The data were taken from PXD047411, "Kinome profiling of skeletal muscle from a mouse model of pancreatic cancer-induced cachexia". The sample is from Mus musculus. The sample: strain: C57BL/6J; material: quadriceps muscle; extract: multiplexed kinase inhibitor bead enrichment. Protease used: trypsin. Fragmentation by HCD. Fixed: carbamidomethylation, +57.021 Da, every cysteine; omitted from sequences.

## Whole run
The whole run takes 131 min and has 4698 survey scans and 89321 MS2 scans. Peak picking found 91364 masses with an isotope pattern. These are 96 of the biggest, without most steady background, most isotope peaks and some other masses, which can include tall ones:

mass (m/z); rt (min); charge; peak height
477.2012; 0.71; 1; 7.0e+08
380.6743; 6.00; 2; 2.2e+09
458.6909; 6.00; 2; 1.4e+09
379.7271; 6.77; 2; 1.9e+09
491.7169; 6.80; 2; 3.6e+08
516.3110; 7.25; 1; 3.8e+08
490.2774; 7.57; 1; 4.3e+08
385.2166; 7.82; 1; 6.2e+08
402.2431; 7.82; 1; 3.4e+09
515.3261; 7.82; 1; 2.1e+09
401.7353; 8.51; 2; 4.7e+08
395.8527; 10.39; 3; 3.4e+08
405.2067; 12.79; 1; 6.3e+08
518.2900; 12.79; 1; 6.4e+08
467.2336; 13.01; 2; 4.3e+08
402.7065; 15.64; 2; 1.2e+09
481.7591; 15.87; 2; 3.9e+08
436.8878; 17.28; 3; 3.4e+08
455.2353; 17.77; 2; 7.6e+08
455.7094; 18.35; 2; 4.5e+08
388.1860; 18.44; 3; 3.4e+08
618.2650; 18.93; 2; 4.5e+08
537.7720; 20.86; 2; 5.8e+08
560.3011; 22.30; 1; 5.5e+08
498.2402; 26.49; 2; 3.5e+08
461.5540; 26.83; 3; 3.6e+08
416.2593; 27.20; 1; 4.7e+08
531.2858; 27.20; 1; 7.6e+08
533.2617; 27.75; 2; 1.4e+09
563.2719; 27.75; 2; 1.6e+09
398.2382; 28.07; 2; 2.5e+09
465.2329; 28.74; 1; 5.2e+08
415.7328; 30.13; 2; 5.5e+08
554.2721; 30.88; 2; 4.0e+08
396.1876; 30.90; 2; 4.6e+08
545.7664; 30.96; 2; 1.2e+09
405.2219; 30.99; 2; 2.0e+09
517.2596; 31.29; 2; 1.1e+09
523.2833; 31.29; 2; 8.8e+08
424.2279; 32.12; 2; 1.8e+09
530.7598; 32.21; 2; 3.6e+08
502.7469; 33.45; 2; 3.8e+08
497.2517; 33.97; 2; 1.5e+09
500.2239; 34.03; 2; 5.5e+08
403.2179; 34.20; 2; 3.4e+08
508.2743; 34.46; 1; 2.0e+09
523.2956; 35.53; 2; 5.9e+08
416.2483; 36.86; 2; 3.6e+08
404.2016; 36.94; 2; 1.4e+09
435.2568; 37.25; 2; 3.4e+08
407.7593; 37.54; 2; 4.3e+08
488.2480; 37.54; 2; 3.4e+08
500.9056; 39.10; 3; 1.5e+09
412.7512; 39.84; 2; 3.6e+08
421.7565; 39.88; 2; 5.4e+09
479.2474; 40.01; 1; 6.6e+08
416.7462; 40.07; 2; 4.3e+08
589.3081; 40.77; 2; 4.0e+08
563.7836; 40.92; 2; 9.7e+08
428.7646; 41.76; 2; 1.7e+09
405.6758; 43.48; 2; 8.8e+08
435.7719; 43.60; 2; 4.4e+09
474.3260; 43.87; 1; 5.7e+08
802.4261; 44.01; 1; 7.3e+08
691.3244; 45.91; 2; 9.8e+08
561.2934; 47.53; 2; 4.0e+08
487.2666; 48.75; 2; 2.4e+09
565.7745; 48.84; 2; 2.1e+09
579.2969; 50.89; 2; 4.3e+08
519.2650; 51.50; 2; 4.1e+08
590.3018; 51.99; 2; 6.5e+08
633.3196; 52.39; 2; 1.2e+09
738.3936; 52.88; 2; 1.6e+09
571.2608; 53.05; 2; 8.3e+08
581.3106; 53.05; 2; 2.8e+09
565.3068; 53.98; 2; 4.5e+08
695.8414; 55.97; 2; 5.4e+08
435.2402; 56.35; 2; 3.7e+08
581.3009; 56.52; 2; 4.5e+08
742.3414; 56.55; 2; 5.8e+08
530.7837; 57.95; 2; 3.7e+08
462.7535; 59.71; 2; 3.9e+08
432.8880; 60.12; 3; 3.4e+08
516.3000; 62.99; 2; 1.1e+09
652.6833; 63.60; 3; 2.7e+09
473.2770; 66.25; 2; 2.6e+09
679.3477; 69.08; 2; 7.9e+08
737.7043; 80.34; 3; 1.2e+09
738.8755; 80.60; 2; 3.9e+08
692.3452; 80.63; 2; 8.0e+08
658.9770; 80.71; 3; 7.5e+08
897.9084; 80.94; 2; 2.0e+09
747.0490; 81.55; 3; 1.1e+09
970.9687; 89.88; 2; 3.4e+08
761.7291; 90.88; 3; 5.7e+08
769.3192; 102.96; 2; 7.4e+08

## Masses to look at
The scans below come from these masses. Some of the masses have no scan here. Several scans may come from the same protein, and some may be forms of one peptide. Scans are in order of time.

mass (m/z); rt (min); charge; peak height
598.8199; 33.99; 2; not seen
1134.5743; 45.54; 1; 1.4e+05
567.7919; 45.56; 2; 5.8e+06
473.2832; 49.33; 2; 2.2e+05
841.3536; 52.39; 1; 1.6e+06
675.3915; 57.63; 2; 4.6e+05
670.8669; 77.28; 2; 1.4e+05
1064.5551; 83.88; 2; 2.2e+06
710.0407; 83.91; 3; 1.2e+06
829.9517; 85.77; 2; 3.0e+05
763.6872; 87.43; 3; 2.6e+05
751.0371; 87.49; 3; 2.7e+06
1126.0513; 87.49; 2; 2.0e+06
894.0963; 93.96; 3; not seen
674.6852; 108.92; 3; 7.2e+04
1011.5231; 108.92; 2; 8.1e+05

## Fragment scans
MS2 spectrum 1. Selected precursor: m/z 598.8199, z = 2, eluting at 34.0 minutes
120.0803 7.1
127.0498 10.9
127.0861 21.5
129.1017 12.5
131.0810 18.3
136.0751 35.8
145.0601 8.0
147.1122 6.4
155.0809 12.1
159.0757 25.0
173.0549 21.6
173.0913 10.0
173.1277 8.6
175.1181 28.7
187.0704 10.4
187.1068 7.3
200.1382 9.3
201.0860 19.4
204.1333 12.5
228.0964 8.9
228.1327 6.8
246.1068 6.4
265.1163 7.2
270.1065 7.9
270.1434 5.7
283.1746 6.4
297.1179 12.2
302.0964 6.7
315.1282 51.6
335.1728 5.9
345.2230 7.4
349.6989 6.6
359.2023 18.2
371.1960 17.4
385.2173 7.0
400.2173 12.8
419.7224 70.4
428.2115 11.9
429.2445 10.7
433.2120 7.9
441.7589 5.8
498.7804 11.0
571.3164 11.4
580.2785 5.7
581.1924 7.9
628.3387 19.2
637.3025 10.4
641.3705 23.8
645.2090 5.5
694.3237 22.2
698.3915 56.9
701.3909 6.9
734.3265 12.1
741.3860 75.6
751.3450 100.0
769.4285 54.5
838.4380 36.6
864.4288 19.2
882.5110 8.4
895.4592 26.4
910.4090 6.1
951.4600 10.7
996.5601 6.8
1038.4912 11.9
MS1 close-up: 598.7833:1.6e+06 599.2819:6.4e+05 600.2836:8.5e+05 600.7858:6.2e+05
Rank 1: AENLAGPGKPSR (0.99)
Protein: Titin (Ttn, A2ASS6)
Matched peaks: {"175.1181": "y1", "359.2023": "y3", "641.3705": "y6", "698.3915": "y7", "349.6989": "y7²⁺", "769.4285": "y8", "385.2173": "y8²⁺", "882.5110": "y9", "441.7589": "y9²⁺", "996.5601": "y10", "498.7804": "y10²⁺", "201.0860": "b2", "315.1282": "b3", "428.2115": "b4", "838.4380": "b9", "419.7224": "b9²⁺", "297.1179": "b3-H2O", "173.0913": "a2", "400.2173": "a4", "283.1746": "internal PGK"}

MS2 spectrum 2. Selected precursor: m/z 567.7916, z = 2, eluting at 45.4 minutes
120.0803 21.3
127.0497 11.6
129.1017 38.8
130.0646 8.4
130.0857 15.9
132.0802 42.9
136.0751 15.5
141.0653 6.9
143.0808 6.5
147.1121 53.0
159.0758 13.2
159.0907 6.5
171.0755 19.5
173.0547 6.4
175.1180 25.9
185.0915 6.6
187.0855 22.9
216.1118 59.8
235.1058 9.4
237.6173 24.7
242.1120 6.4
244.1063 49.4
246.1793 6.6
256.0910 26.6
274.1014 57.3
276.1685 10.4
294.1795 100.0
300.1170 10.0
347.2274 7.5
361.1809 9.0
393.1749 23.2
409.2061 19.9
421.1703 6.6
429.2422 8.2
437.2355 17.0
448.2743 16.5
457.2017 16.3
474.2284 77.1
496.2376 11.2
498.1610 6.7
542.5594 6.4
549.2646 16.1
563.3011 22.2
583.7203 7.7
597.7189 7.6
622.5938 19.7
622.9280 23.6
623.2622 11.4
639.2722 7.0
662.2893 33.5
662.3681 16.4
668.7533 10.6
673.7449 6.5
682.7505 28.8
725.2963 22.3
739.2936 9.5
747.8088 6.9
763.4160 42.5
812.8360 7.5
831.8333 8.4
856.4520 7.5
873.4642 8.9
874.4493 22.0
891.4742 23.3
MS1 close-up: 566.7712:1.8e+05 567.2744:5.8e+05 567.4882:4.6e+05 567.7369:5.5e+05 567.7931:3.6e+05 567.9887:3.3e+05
Rank 1: GWQTVDTTVK (0.99)
Protein: Titin (Ttn, A2ASS6)
Matched peaks: {"147.1121": "y1", "246.1793": "y2", "347.2274": "y3", "448.2743": "y4", "563.3011": "y5", "662.3681": "y6", "763.4160": "y7", "891.4742": "y8", "244.1063": "b2", "129.1017": "y1-H2O", "130.0857": "y1-NH3", "873.4642": "y8-H2O", "874.4493": "y8-NH3", "437.2355": "y8-H2O²⁺", "216.1118": "a2", "159.0907": "imm. W"}

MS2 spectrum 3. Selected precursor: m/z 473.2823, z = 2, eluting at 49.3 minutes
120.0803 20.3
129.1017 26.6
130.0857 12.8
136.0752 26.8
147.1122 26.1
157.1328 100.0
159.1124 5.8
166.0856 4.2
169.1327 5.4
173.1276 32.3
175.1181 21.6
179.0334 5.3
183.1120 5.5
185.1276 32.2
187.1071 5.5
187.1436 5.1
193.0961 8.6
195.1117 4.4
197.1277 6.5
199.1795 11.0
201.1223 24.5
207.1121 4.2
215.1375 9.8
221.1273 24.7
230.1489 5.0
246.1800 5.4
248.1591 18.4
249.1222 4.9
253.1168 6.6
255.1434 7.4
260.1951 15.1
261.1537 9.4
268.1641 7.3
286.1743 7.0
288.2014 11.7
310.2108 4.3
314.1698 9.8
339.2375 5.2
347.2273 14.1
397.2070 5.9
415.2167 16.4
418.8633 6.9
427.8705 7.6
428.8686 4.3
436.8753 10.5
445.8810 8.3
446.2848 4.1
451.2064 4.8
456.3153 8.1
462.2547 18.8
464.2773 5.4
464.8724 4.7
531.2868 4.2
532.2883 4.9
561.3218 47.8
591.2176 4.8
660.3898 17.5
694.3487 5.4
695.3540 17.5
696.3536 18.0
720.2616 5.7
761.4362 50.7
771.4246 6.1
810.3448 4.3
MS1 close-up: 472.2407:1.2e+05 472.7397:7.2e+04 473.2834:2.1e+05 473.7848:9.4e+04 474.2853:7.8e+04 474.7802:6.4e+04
Rank 1: ALTVVDVTK (0.99)
Protein: Titin (Ttn, A2ASS6)
Matched peaks: {"147.1122": "y1", "248.1591": "y2", "347.2273": "y3", "462.2547": "y4", "561.3218": "y5", "660.3898": "y6", "761.4362": "y7", "185.1276": "b2", "286.1743": "b3", "129.1017": "y1-H2O", "130.0857": "y1-NH3", "230.1489": "y2-H2O", "268.1641": "b3-H2O", "157.1328": "a2", "464.2773": "parent-H2O²⁺", "173.1276": "internal TV-CO", "183.1120": "internal TV-H2O", "187.1436": "internal LT-CO", "197.1277": "internal LT-H2O", "201.1223": "internal TV", "215.1375": "internal LT", "314.1698": "internal VVD", "415.2167": "internal TVVD"}

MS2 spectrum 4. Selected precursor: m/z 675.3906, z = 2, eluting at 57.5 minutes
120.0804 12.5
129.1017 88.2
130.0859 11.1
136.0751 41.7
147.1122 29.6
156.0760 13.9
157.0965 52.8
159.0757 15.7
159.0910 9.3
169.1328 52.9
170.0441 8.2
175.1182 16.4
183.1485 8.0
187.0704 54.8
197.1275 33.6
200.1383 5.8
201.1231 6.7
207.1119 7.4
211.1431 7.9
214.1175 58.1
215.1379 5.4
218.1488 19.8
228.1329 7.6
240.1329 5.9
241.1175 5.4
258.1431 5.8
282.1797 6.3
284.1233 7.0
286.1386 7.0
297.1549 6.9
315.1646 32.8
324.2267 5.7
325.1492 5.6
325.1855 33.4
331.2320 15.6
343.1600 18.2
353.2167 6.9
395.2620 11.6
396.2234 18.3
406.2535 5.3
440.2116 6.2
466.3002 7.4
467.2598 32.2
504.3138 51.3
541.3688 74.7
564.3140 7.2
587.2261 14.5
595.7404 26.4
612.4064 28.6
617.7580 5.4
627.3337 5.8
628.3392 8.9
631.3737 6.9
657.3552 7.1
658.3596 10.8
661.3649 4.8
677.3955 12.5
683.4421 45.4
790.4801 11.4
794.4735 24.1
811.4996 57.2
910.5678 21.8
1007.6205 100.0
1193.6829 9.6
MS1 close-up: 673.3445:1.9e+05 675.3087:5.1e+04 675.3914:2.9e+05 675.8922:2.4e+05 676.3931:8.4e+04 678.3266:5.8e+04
Rank 1: GVGEPVQAAPIIAK (0.99)
Protein: Titin (Ttn, A2ASS6)
Matched peaks: {"147.1122": "y1", "218.1488": "y2", "331.2320": "y3", "541.3688": "y5", "612.4064": "y6", "683.4421": "y7", "811.4996": "y8", "406.2535": "y8²⁺", "910.5678": "y9", "1007.6205": "y10", "504.3138": "y10²⁺", "1193.6829": "y12", "157.0965": "b2", "214.1175": "b3", "343.1600": "b4", "440.2116": "b5", "130.0859": "y1-NH3", "200.1383": "y2-H2O", "201.1231": "y2-NH3", "794.4735": "y8-NH3", "325.1492": "b4-H2O", "129.1017": "a2", "315.1646": "a4", "159.0757": "internal GE-CO", "169.1328": "internal PV-CO", "183.1485": "internal PI-CO", "187.0704": "internal GE", "197.1275": "internal PV", "211.1431": "internal PI", "228.1329": "internal VQ", "240.1329": "internal AAP", "282.1797": "internal API", "284.1233": "internal GEP", "286.1386": "internal VGE", "324.2267": "internal PII", "325.1855": "internal PVQ", "353.2167": "internal AAPI", "395.2620": "internal APII", "396.2234": "internal PVQA", "467.2598": "internal PVQAA", "564.3140": "internal PVQAAP"}

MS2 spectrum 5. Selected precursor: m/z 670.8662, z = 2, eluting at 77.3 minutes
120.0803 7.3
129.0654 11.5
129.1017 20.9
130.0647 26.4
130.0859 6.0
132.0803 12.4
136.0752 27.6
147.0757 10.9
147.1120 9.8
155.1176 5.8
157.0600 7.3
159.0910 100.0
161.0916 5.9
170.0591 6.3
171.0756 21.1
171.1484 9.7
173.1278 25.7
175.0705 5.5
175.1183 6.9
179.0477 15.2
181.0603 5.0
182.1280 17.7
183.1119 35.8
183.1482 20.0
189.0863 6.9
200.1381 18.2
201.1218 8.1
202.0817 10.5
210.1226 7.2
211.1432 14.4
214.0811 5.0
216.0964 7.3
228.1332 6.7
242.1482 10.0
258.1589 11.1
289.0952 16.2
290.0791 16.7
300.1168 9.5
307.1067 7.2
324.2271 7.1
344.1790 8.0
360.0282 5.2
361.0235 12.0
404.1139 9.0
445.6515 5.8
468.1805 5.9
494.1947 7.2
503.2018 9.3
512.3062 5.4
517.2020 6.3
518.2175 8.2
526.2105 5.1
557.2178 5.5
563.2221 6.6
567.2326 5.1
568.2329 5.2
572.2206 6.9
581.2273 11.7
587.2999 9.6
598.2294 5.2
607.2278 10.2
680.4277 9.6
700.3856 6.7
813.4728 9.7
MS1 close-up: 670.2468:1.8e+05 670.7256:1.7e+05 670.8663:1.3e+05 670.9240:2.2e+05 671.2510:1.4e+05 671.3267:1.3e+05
Rank 1: STEPILIKDPID (0.90)
Protein: Titin (Ttn, A2ASS6)
Matched peaks: {"344.1790": "y3", "587.2999": "y5", "700.3856": "y6", "813.4728": "y7", "512.3062": "y9²⁺", "189.0863": "b2", "171.0756": "b2-H2O", "300.1168": "b3-H2O", "161.0916": "a2"}

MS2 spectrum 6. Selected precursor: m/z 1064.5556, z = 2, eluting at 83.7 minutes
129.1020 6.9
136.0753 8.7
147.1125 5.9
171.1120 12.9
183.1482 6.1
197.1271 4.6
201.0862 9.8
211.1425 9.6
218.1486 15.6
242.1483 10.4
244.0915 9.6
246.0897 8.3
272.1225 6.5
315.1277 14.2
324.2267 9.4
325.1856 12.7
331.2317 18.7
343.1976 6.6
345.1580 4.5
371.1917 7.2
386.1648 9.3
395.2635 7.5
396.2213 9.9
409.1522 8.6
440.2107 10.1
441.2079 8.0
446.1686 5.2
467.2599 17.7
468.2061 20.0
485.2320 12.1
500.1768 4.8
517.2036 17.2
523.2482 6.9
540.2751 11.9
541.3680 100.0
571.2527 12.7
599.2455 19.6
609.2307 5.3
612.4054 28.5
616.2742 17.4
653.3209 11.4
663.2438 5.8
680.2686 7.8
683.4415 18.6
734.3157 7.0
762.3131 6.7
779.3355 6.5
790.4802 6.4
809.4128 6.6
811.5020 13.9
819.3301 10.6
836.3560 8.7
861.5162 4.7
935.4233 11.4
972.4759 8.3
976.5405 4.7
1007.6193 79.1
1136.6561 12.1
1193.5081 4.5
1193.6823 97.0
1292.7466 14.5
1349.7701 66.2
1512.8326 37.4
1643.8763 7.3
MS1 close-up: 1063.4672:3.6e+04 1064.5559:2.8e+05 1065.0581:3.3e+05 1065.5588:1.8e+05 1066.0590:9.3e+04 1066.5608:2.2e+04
Against scan 4, the neutral mass is about 778.33 Da heavier. Shared peaks include that scan's y2, y3, y5, y6, y7, y8, y10 and y12. Shifted by that mass: that scan's b2 to 935.4233 (b9 here).
Rank 1: VAAENMYGVGEPVQAAPIIAK (0.99)
Protein: Titin (Ttn, A2ASS6)
Matched peaks: {"147.1125": "y1", "218.1486": "y2", "331.2317": "y3", "541.3680": "y5", "612.4054": "y6", "683.4415": "y7", "811.5020": "y8", "1007.6193": "y10", "1136.6561": "y11", "1193.6823": "y12", "1292.7466": "y13", "1349.7701": "y14", "1512.8326": "y15", "1643.8763": "y16", "171.1120": "b2", "242.1483": "b3", "371.1917": "b4", "485.2320": "b5", "616.2742": "b6", "779.3355": "b7", "836.3560": "b8", "935.4233": "b9", "129.1020": "y1-H2O", "468.2061": "b5-NH3", "599.2455": "b6-NH3", "762.3131": "b7-NH3", "819.3301": "b8-NH3", "343.1976": "a4", "183.1482": "internal PI-CO", "197.1271": "internal PV", "201.0862": "internal AE", "211.1425": "internal PI", "244.0915": "internal EN", "246.0897": "internal NM", "272.1225": "internal AAE", "315.1277": "internal AEN", "324.2267": "internal PII", "325.1856": "internal PVQ", "386.1648": "internal AAEN", "395.2635": "internal APII", "396.2213": "internal PVQA", "409.1522": "internal NMY", "446.1686": "internal AENM", "467.2599": "internal PVQAA", "136.0753": "imm. Y"}

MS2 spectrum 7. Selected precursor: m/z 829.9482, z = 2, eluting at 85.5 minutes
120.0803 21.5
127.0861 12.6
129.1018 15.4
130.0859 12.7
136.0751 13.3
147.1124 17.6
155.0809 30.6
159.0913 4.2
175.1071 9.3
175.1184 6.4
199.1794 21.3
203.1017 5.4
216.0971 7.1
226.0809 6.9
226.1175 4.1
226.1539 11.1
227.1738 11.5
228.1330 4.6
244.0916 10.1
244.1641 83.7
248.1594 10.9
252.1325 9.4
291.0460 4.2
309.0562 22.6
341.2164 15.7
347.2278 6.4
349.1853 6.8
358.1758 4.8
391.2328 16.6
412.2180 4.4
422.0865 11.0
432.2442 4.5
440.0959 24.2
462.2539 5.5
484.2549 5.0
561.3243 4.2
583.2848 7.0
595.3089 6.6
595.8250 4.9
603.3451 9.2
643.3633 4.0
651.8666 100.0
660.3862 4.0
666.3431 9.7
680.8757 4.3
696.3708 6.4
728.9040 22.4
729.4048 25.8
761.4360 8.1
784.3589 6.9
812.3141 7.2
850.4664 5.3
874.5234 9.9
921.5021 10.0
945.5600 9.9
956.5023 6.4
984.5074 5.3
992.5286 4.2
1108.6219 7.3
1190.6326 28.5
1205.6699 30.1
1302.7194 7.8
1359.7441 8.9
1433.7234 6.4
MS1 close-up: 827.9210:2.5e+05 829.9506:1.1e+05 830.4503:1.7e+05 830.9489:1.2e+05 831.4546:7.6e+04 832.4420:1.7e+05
Relative to scan 3, this peptide measures about 713.33 Da heavier. Recurring here: that scan's y1, y2, y3, y4, y5, y6 and y7.
Rank 1: TTPGPPYALTVVDVTK (0.99)
Protein: Titin (Ttn, A2ASS6)
Matched peaks: {"147.1124": "y1", "248.1594": "y2", "347.2278": "y3", "462.2539": "y4", "561.3243": "y5", "660.3862": "y6", "761.4360": "y7", "874.5234": "y8", "945.5600": "y9", "1108.6219": "y10", "1205.6699": "y11", "603.3451": "y11²⁺", "1302.7194": "y12", "651.8666": "y12²⁺", "1359.7441": "y13", "728.9040": "y14²⁺", "203.1017": "b2", "129.1018": "y1-H2O", "130.0859": "y1-NH3", "643.3633": "y6-NH3", "175.1071": "a2", "252.1325": "internal PGP", "349.1853": "internal PGPP", "358.1758": "internal PPY", "583.2848": "internal PGPPYA", "136.0751": "imm. Y", "729.4048": "y14²⁺ M+1"}

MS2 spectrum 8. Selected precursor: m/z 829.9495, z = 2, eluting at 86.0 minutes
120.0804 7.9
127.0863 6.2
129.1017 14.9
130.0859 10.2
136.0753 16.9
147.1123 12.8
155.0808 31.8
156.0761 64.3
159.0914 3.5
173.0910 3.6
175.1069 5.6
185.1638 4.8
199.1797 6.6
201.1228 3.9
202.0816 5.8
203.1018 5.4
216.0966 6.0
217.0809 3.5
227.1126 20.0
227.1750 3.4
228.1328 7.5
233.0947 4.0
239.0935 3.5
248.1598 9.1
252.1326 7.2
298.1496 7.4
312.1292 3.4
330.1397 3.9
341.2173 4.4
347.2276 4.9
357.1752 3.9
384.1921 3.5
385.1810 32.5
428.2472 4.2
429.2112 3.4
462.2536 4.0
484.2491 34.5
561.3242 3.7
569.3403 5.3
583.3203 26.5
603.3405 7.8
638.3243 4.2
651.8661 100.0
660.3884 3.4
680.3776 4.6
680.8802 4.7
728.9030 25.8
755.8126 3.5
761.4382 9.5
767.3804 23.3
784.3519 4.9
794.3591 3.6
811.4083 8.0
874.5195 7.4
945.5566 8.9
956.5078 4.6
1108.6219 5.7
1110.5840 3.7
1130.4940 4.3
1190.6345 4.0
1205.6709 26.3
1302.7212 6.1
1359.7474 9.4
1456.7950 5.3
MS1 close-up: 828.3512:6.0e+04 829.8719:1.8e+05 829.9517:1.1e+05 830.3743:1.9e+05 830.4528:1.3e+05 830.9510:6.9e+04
The same precursor as scan 7. Recurring here: scan 7's y9, y10, y11, y11²⁺, y12, y12²⁺, y13 and y14²⁺.
Rank 1: TTPGPPYALTVVDVTK (0.99)
Protein: Titin (Ttn, A2ASS6)
Matched peaks: {"147.1123": "y1", "248.1598": "y2", "347.2276": "y3", "462.2536": "y4", "561.3242": "y5", "660.3884": "y6", "761.4382": "y7", "874.5195": "y8", "945.5566": "y9", "1108.6219": "y10", "1205.6709": "y11", "603.3405": "y11²⁺", "1302.7212": "y12", "651.8661": "y12²⁺", "1359.7474": "y13", "680.3776": "y13²⁺", "1456.7950": "y14", "728.9030": "y14²⁺", "203.1018": "b2", "357.1752": "b4", "129.1017": "y1-H2O", "130.0859": "y1-NH3", "175.1069": "a2", "127.0863": "internal PG-CO", "155.0808": "internal PG", "201.1228": "internal TV", "252.1326": "internal PGP", "429.2112": "internal PPYA", "136.0753": "imm. Y", "680.8802": "y13²⁺ M+1"}

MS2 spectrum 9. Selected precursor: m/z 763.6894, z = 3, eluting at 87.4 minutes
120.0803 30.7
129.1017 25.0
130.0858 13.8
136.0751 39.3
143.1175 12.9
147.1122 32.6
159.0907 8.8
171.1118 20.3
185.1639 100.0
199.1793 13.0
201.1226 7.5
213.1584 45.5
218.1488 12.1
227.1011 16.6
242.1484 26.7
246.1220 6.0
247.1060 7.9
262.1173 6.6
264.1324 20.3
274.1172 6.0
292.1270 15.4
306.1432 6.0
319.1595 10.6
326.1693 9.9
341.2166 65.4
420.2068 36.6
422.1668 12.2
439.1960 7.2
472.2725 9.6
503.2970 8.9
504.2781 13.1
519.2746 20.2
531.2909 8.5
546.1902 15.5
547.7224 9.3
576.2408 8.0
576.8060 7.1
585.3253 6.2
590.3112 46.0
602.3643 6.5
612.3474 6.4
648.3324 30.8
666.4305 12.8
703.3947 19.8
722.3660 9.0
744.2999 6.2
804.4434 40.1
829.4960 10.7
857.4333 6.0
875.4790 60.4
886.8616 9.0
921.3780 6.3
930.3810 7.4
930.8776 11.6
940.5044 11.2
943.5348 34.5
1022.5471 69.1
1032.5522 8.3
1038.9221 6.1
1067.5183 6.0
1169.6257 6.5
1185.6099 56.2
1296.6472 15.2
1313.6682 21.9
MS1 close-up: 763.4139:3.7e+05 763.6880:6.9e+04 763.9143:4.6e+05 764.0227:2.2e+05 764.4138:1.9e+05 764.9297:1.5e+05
Rank 1: VAAENAIGQSDYTEIGDSVLAK with a potassium ion in place of a proton (+37.956 Da); the site is not settled (0.40) or something else (0.60)
Protein: Titin (Ttn, A2ASS6), if the peptide is right
Matched peaks: {"147.1122": "y1", "218.1488": "y2", "1032.5522": "y10", "171.1118": "b2", "242.1484": "b3", "129.1017": "y1-H2O", "130.0858": "y1-NH3", "201.1226": "y2-NH3", "143.1175": "a2", "136.0751": "imm. Y"}

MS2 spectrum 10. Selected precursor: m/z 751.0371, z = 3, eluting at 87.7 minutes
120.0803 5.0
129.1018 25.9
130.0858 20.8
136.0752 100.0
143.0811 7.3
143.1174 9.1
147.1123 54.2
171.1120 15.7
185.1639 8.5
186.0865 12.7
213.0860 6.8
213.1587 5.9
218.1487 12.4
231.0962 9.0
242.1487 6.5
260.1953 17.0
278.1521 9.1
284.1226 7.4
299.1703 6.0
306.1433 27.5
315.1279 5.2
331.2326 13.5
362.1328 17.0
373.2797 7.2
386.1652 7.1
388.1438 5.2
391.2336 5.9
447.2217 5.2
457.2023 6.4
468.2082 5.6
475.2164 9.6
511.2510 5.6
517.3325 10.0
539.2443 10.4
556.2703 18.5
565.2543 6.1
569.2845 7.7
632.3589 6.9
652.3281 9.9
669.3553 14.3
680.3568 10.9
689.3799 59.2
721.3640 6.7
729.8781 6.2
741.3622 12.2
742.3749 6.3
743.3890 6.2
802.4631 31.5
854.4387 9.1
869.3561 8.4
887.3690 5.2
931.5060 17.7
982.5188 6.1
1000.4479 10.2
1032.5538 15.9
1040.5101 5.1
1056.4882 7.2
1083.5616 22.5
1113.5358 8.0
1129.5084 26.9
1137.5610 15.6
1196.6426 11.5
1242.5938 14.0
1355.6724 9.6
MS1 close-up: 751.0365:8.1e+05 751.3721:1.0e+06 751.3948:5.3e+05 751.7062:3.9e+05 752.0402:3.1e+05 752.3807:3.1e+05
Rank 1: VAAENAIGQSDYTEIGDSVLAK (0.99)
Protein: Titin (Ttn, A2ASS6)
Matched peaks: {"147.1123": "y1", "218.1487": "y2", "331.2326": "y3", "517.3325": "y5", "632.3589": "y6", "689.3799": "y7", "802.4631": "y8", "931.5060": "y9", "1032.5538": "y10", "171.1120": "b2", "242.1487": "b3", "556.2703": "b6", "669.3553": "b7", "854.4387": "b9", "1056.4882": "b11", "129.1018": "y1-H2O", "130.0858": "y1-NH3", "468.2082": "b5-NH3", "539.2443": "b6-NH3", "652.3281": "b7-NH3", "143.1174": "a2", "143.0811": "internal AA", "185.1639": "internal VL-CO", "186.0865": "internal NA", "213.0860": "internal TE-H2O", "213.1587": "internal VL", "231.0962": "internal TE", "299.1703": "internal NAI", "315.1279": "internal AEN", "386.1652": "internal AAEN", "388.1438": "internal GQSD", "136.0752": "imm. Y"}

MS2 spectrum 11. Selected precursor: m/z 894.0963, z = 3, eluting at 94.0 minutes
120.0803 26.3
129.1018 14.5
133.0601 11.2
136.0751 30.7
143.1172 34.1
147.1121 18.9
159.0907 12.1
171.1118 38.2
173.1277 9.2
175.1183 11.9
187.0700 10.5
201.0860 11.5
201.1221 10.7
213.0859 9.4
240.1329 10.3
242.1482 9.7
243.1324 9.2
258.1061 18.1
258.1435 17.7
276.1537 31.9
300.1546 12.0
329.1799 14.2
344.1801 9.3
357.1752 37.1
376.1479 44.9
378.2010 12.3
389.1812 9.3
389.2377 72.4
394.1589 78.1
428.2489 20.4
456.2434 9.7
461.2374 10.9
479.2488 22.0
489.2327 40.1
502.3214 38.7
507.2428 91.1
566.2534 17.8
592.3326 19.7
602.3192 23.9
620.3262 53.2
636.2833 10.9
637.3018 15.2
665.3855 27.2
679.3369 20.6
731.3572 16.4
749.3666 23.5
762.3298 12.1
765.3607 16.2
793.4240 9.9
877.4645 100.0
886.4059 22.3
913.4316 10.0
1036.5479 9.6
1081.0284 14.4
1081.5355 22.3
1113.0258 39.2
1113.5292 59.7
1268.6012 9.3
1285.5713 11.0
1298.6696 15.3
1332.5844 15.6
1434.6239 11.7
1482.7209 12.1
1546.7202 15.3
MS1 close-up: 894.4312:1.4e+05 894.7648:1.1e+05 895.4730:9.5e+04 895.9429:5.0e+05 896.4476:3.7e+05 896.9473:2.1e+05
Rank 1: VAEGVPTTEHLLTGLM[Oxidation]EGQEYSFR (0.90)
Protein: Titin (Ttn, A2ASS6)
Matched peaks: {"175.1183": "y1", "886.4059": "y7", "1332.5844": "y11", "1546.7202": "y13", "1113.0258": "y19²⁺", "171.1118": "b2", "300.1546": "b3", "357.1752": "b4", "456.2434": "b5", "1482.7209": "y13-CH4SO", "1081.0284": "y19-CH4SO²⁺", "143.1172": "a2", "329.1799": "a4", "428.2489": "a5", "258.1061": "internal AEG", "566.2534": "internal PTTEH", "679.3369": "internal PTTEHL", "120.0803": "imm. F", "136.0751": "imm. Y", "1081.5355": "y19-CH4SO²⁺ M+1", "1113.5292": "y19²⁺ M+1"}

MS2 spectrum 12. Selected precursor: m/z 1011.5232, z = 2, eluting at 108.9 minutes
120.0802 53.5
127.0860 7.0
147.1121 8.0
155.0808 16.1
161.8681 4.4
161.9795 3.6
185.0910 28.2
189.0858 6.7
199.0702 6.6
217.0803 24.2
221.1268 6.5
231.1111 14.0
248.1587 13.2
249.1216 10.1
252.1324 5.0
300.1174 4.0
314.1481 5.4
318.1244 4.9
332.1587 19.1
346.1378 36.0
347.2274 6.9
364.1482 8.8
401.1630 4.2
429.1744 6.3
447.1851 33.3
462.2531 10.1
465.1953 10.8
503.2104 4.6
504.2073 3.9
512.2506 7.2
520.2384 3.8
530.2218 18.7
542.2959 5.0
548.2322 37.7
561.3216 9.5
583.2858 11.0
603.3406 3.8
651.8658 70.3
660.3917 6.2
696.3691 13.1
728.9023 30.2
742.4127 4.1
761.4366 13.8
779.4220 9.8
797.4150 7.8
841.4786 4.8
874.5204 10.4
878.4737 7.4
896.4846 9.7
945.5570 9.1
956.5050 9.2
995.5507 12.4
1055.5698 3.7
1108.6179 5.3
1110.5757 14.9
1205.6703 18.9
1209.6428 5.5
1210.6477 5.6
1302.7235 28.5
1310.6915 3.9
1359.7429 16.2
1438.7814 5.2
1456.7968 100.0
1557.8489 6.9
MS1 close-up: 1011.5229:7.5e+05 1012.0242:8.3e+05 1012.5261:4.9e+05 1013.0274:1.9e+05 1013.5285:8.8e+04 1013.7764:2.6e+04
Relative to scan 8, the neutral mass is about 363.15 Da heavier. Recurring here: scan 8's y10, y11, y11²⁺, y12, y12²⁺, y13, y14 and y14²⁺.
Rank 1: DTFTTPGPPYALTVVDVTK (0.99)
Protein: Titin (Ttn, A2ASS6)
Matched peaks: {"147.1121": "y1", "248.1587": "y2", "347.2274": "y3", "462.2531": "y4", "561.3216": "y5", "660.3917": "y6", "761.4366": "y7", "874.5204": "y8", "945.5570": "y9", "1108.6179": "y10", "1205.6703": "y11", "603.3406": "y11²⁺", "1302.7235": "y12", "651.8658": "y12²⁺", "1359.7429": "y13", "1456.7968": "y14", "728.9023": "y14²⁺", "1557.8489": "y15", "779.4220": "y15²⁺", "217.0803": "b2", "364.1482": "b3", "465.1953": "b4", "1438.7814": "y14-H2O", "199.0702": "b2-H2O", "346.1378": "b3-H2O", "447.1851": "b4-H2O", "548.2322": "b5-H2O", "189.0858": "a2", "127.0860": "internal PG-CO", "155.0808": "internal PG", "221.1268": "internal TF-CO", "231.1111": "internal TF-H2O", "249.1216": "internal TF", "252.1324": "internal PGP", "332.1587": "internal PYA", "512.2506": "internal PGPPY", "542.2959": "internal PPYAL", "583.2858": "internal PGPPYA", "120.0802": "imm. F"}

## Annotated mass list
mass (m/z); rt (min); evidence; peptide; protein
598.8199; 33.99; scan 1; AENLAGPGKPSR; Ttn
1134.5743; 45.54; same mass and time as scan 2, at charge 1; GWQTVDTTVK; Ttn
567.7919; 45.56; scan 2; GWQTVDTTVK; Ttn
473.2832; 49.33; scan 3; ALTVVDVTK; Ttn
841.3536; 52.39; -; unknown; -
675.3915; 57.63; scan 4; GVGEPVQAAPIIAK; Ttn
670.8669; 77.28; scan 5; STEPILIKDPID; Ttn
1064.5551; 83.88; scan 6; VAAENMYGVGEPVQAAPIIAK; Ttn
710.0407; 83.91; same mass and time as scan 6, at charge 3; VAAENMYGVGEPVQAAPIIAK; Ttn
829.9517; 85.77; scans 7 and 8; TTPGPPYALTVVDVTK; Ttn
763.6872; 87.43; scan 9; VAAENAIGQSDYTEIGDSVLAK with a potassium ion in place of a proton (+37.956 Da); the site is not settled (only a guess); Ttn, if the peptide is right
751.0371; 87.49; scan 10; VAAENAIGQSDYTEIGDSVLAK; Ttn
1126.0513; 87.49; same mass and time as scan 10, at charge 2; VAAENAIGQSDYTEIGDSVLAK; Ttn
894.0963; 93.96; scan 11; VAEGVPTTEHLLTGLM[Oxidation]EGQEYSFR; Ttn
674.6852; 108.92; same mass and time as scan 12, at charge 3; DTFTTPGPPYALTVVDVTK; Ttn
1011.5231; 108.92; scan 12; DTFTTPGPPYALTVVDVTK; Ttn

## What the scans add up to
- Scans 1, 2, 3, 4, 5, 6, 7, 8, 10, 11 and 12: 10 peptides of Titin (Ttn, A2ASS6). These scans cover residues 15646-15666, 15748-15771, 15822-15845, 15918-15927 and 15946-15986 of its 35213 residues. Scan 9 may belong here too.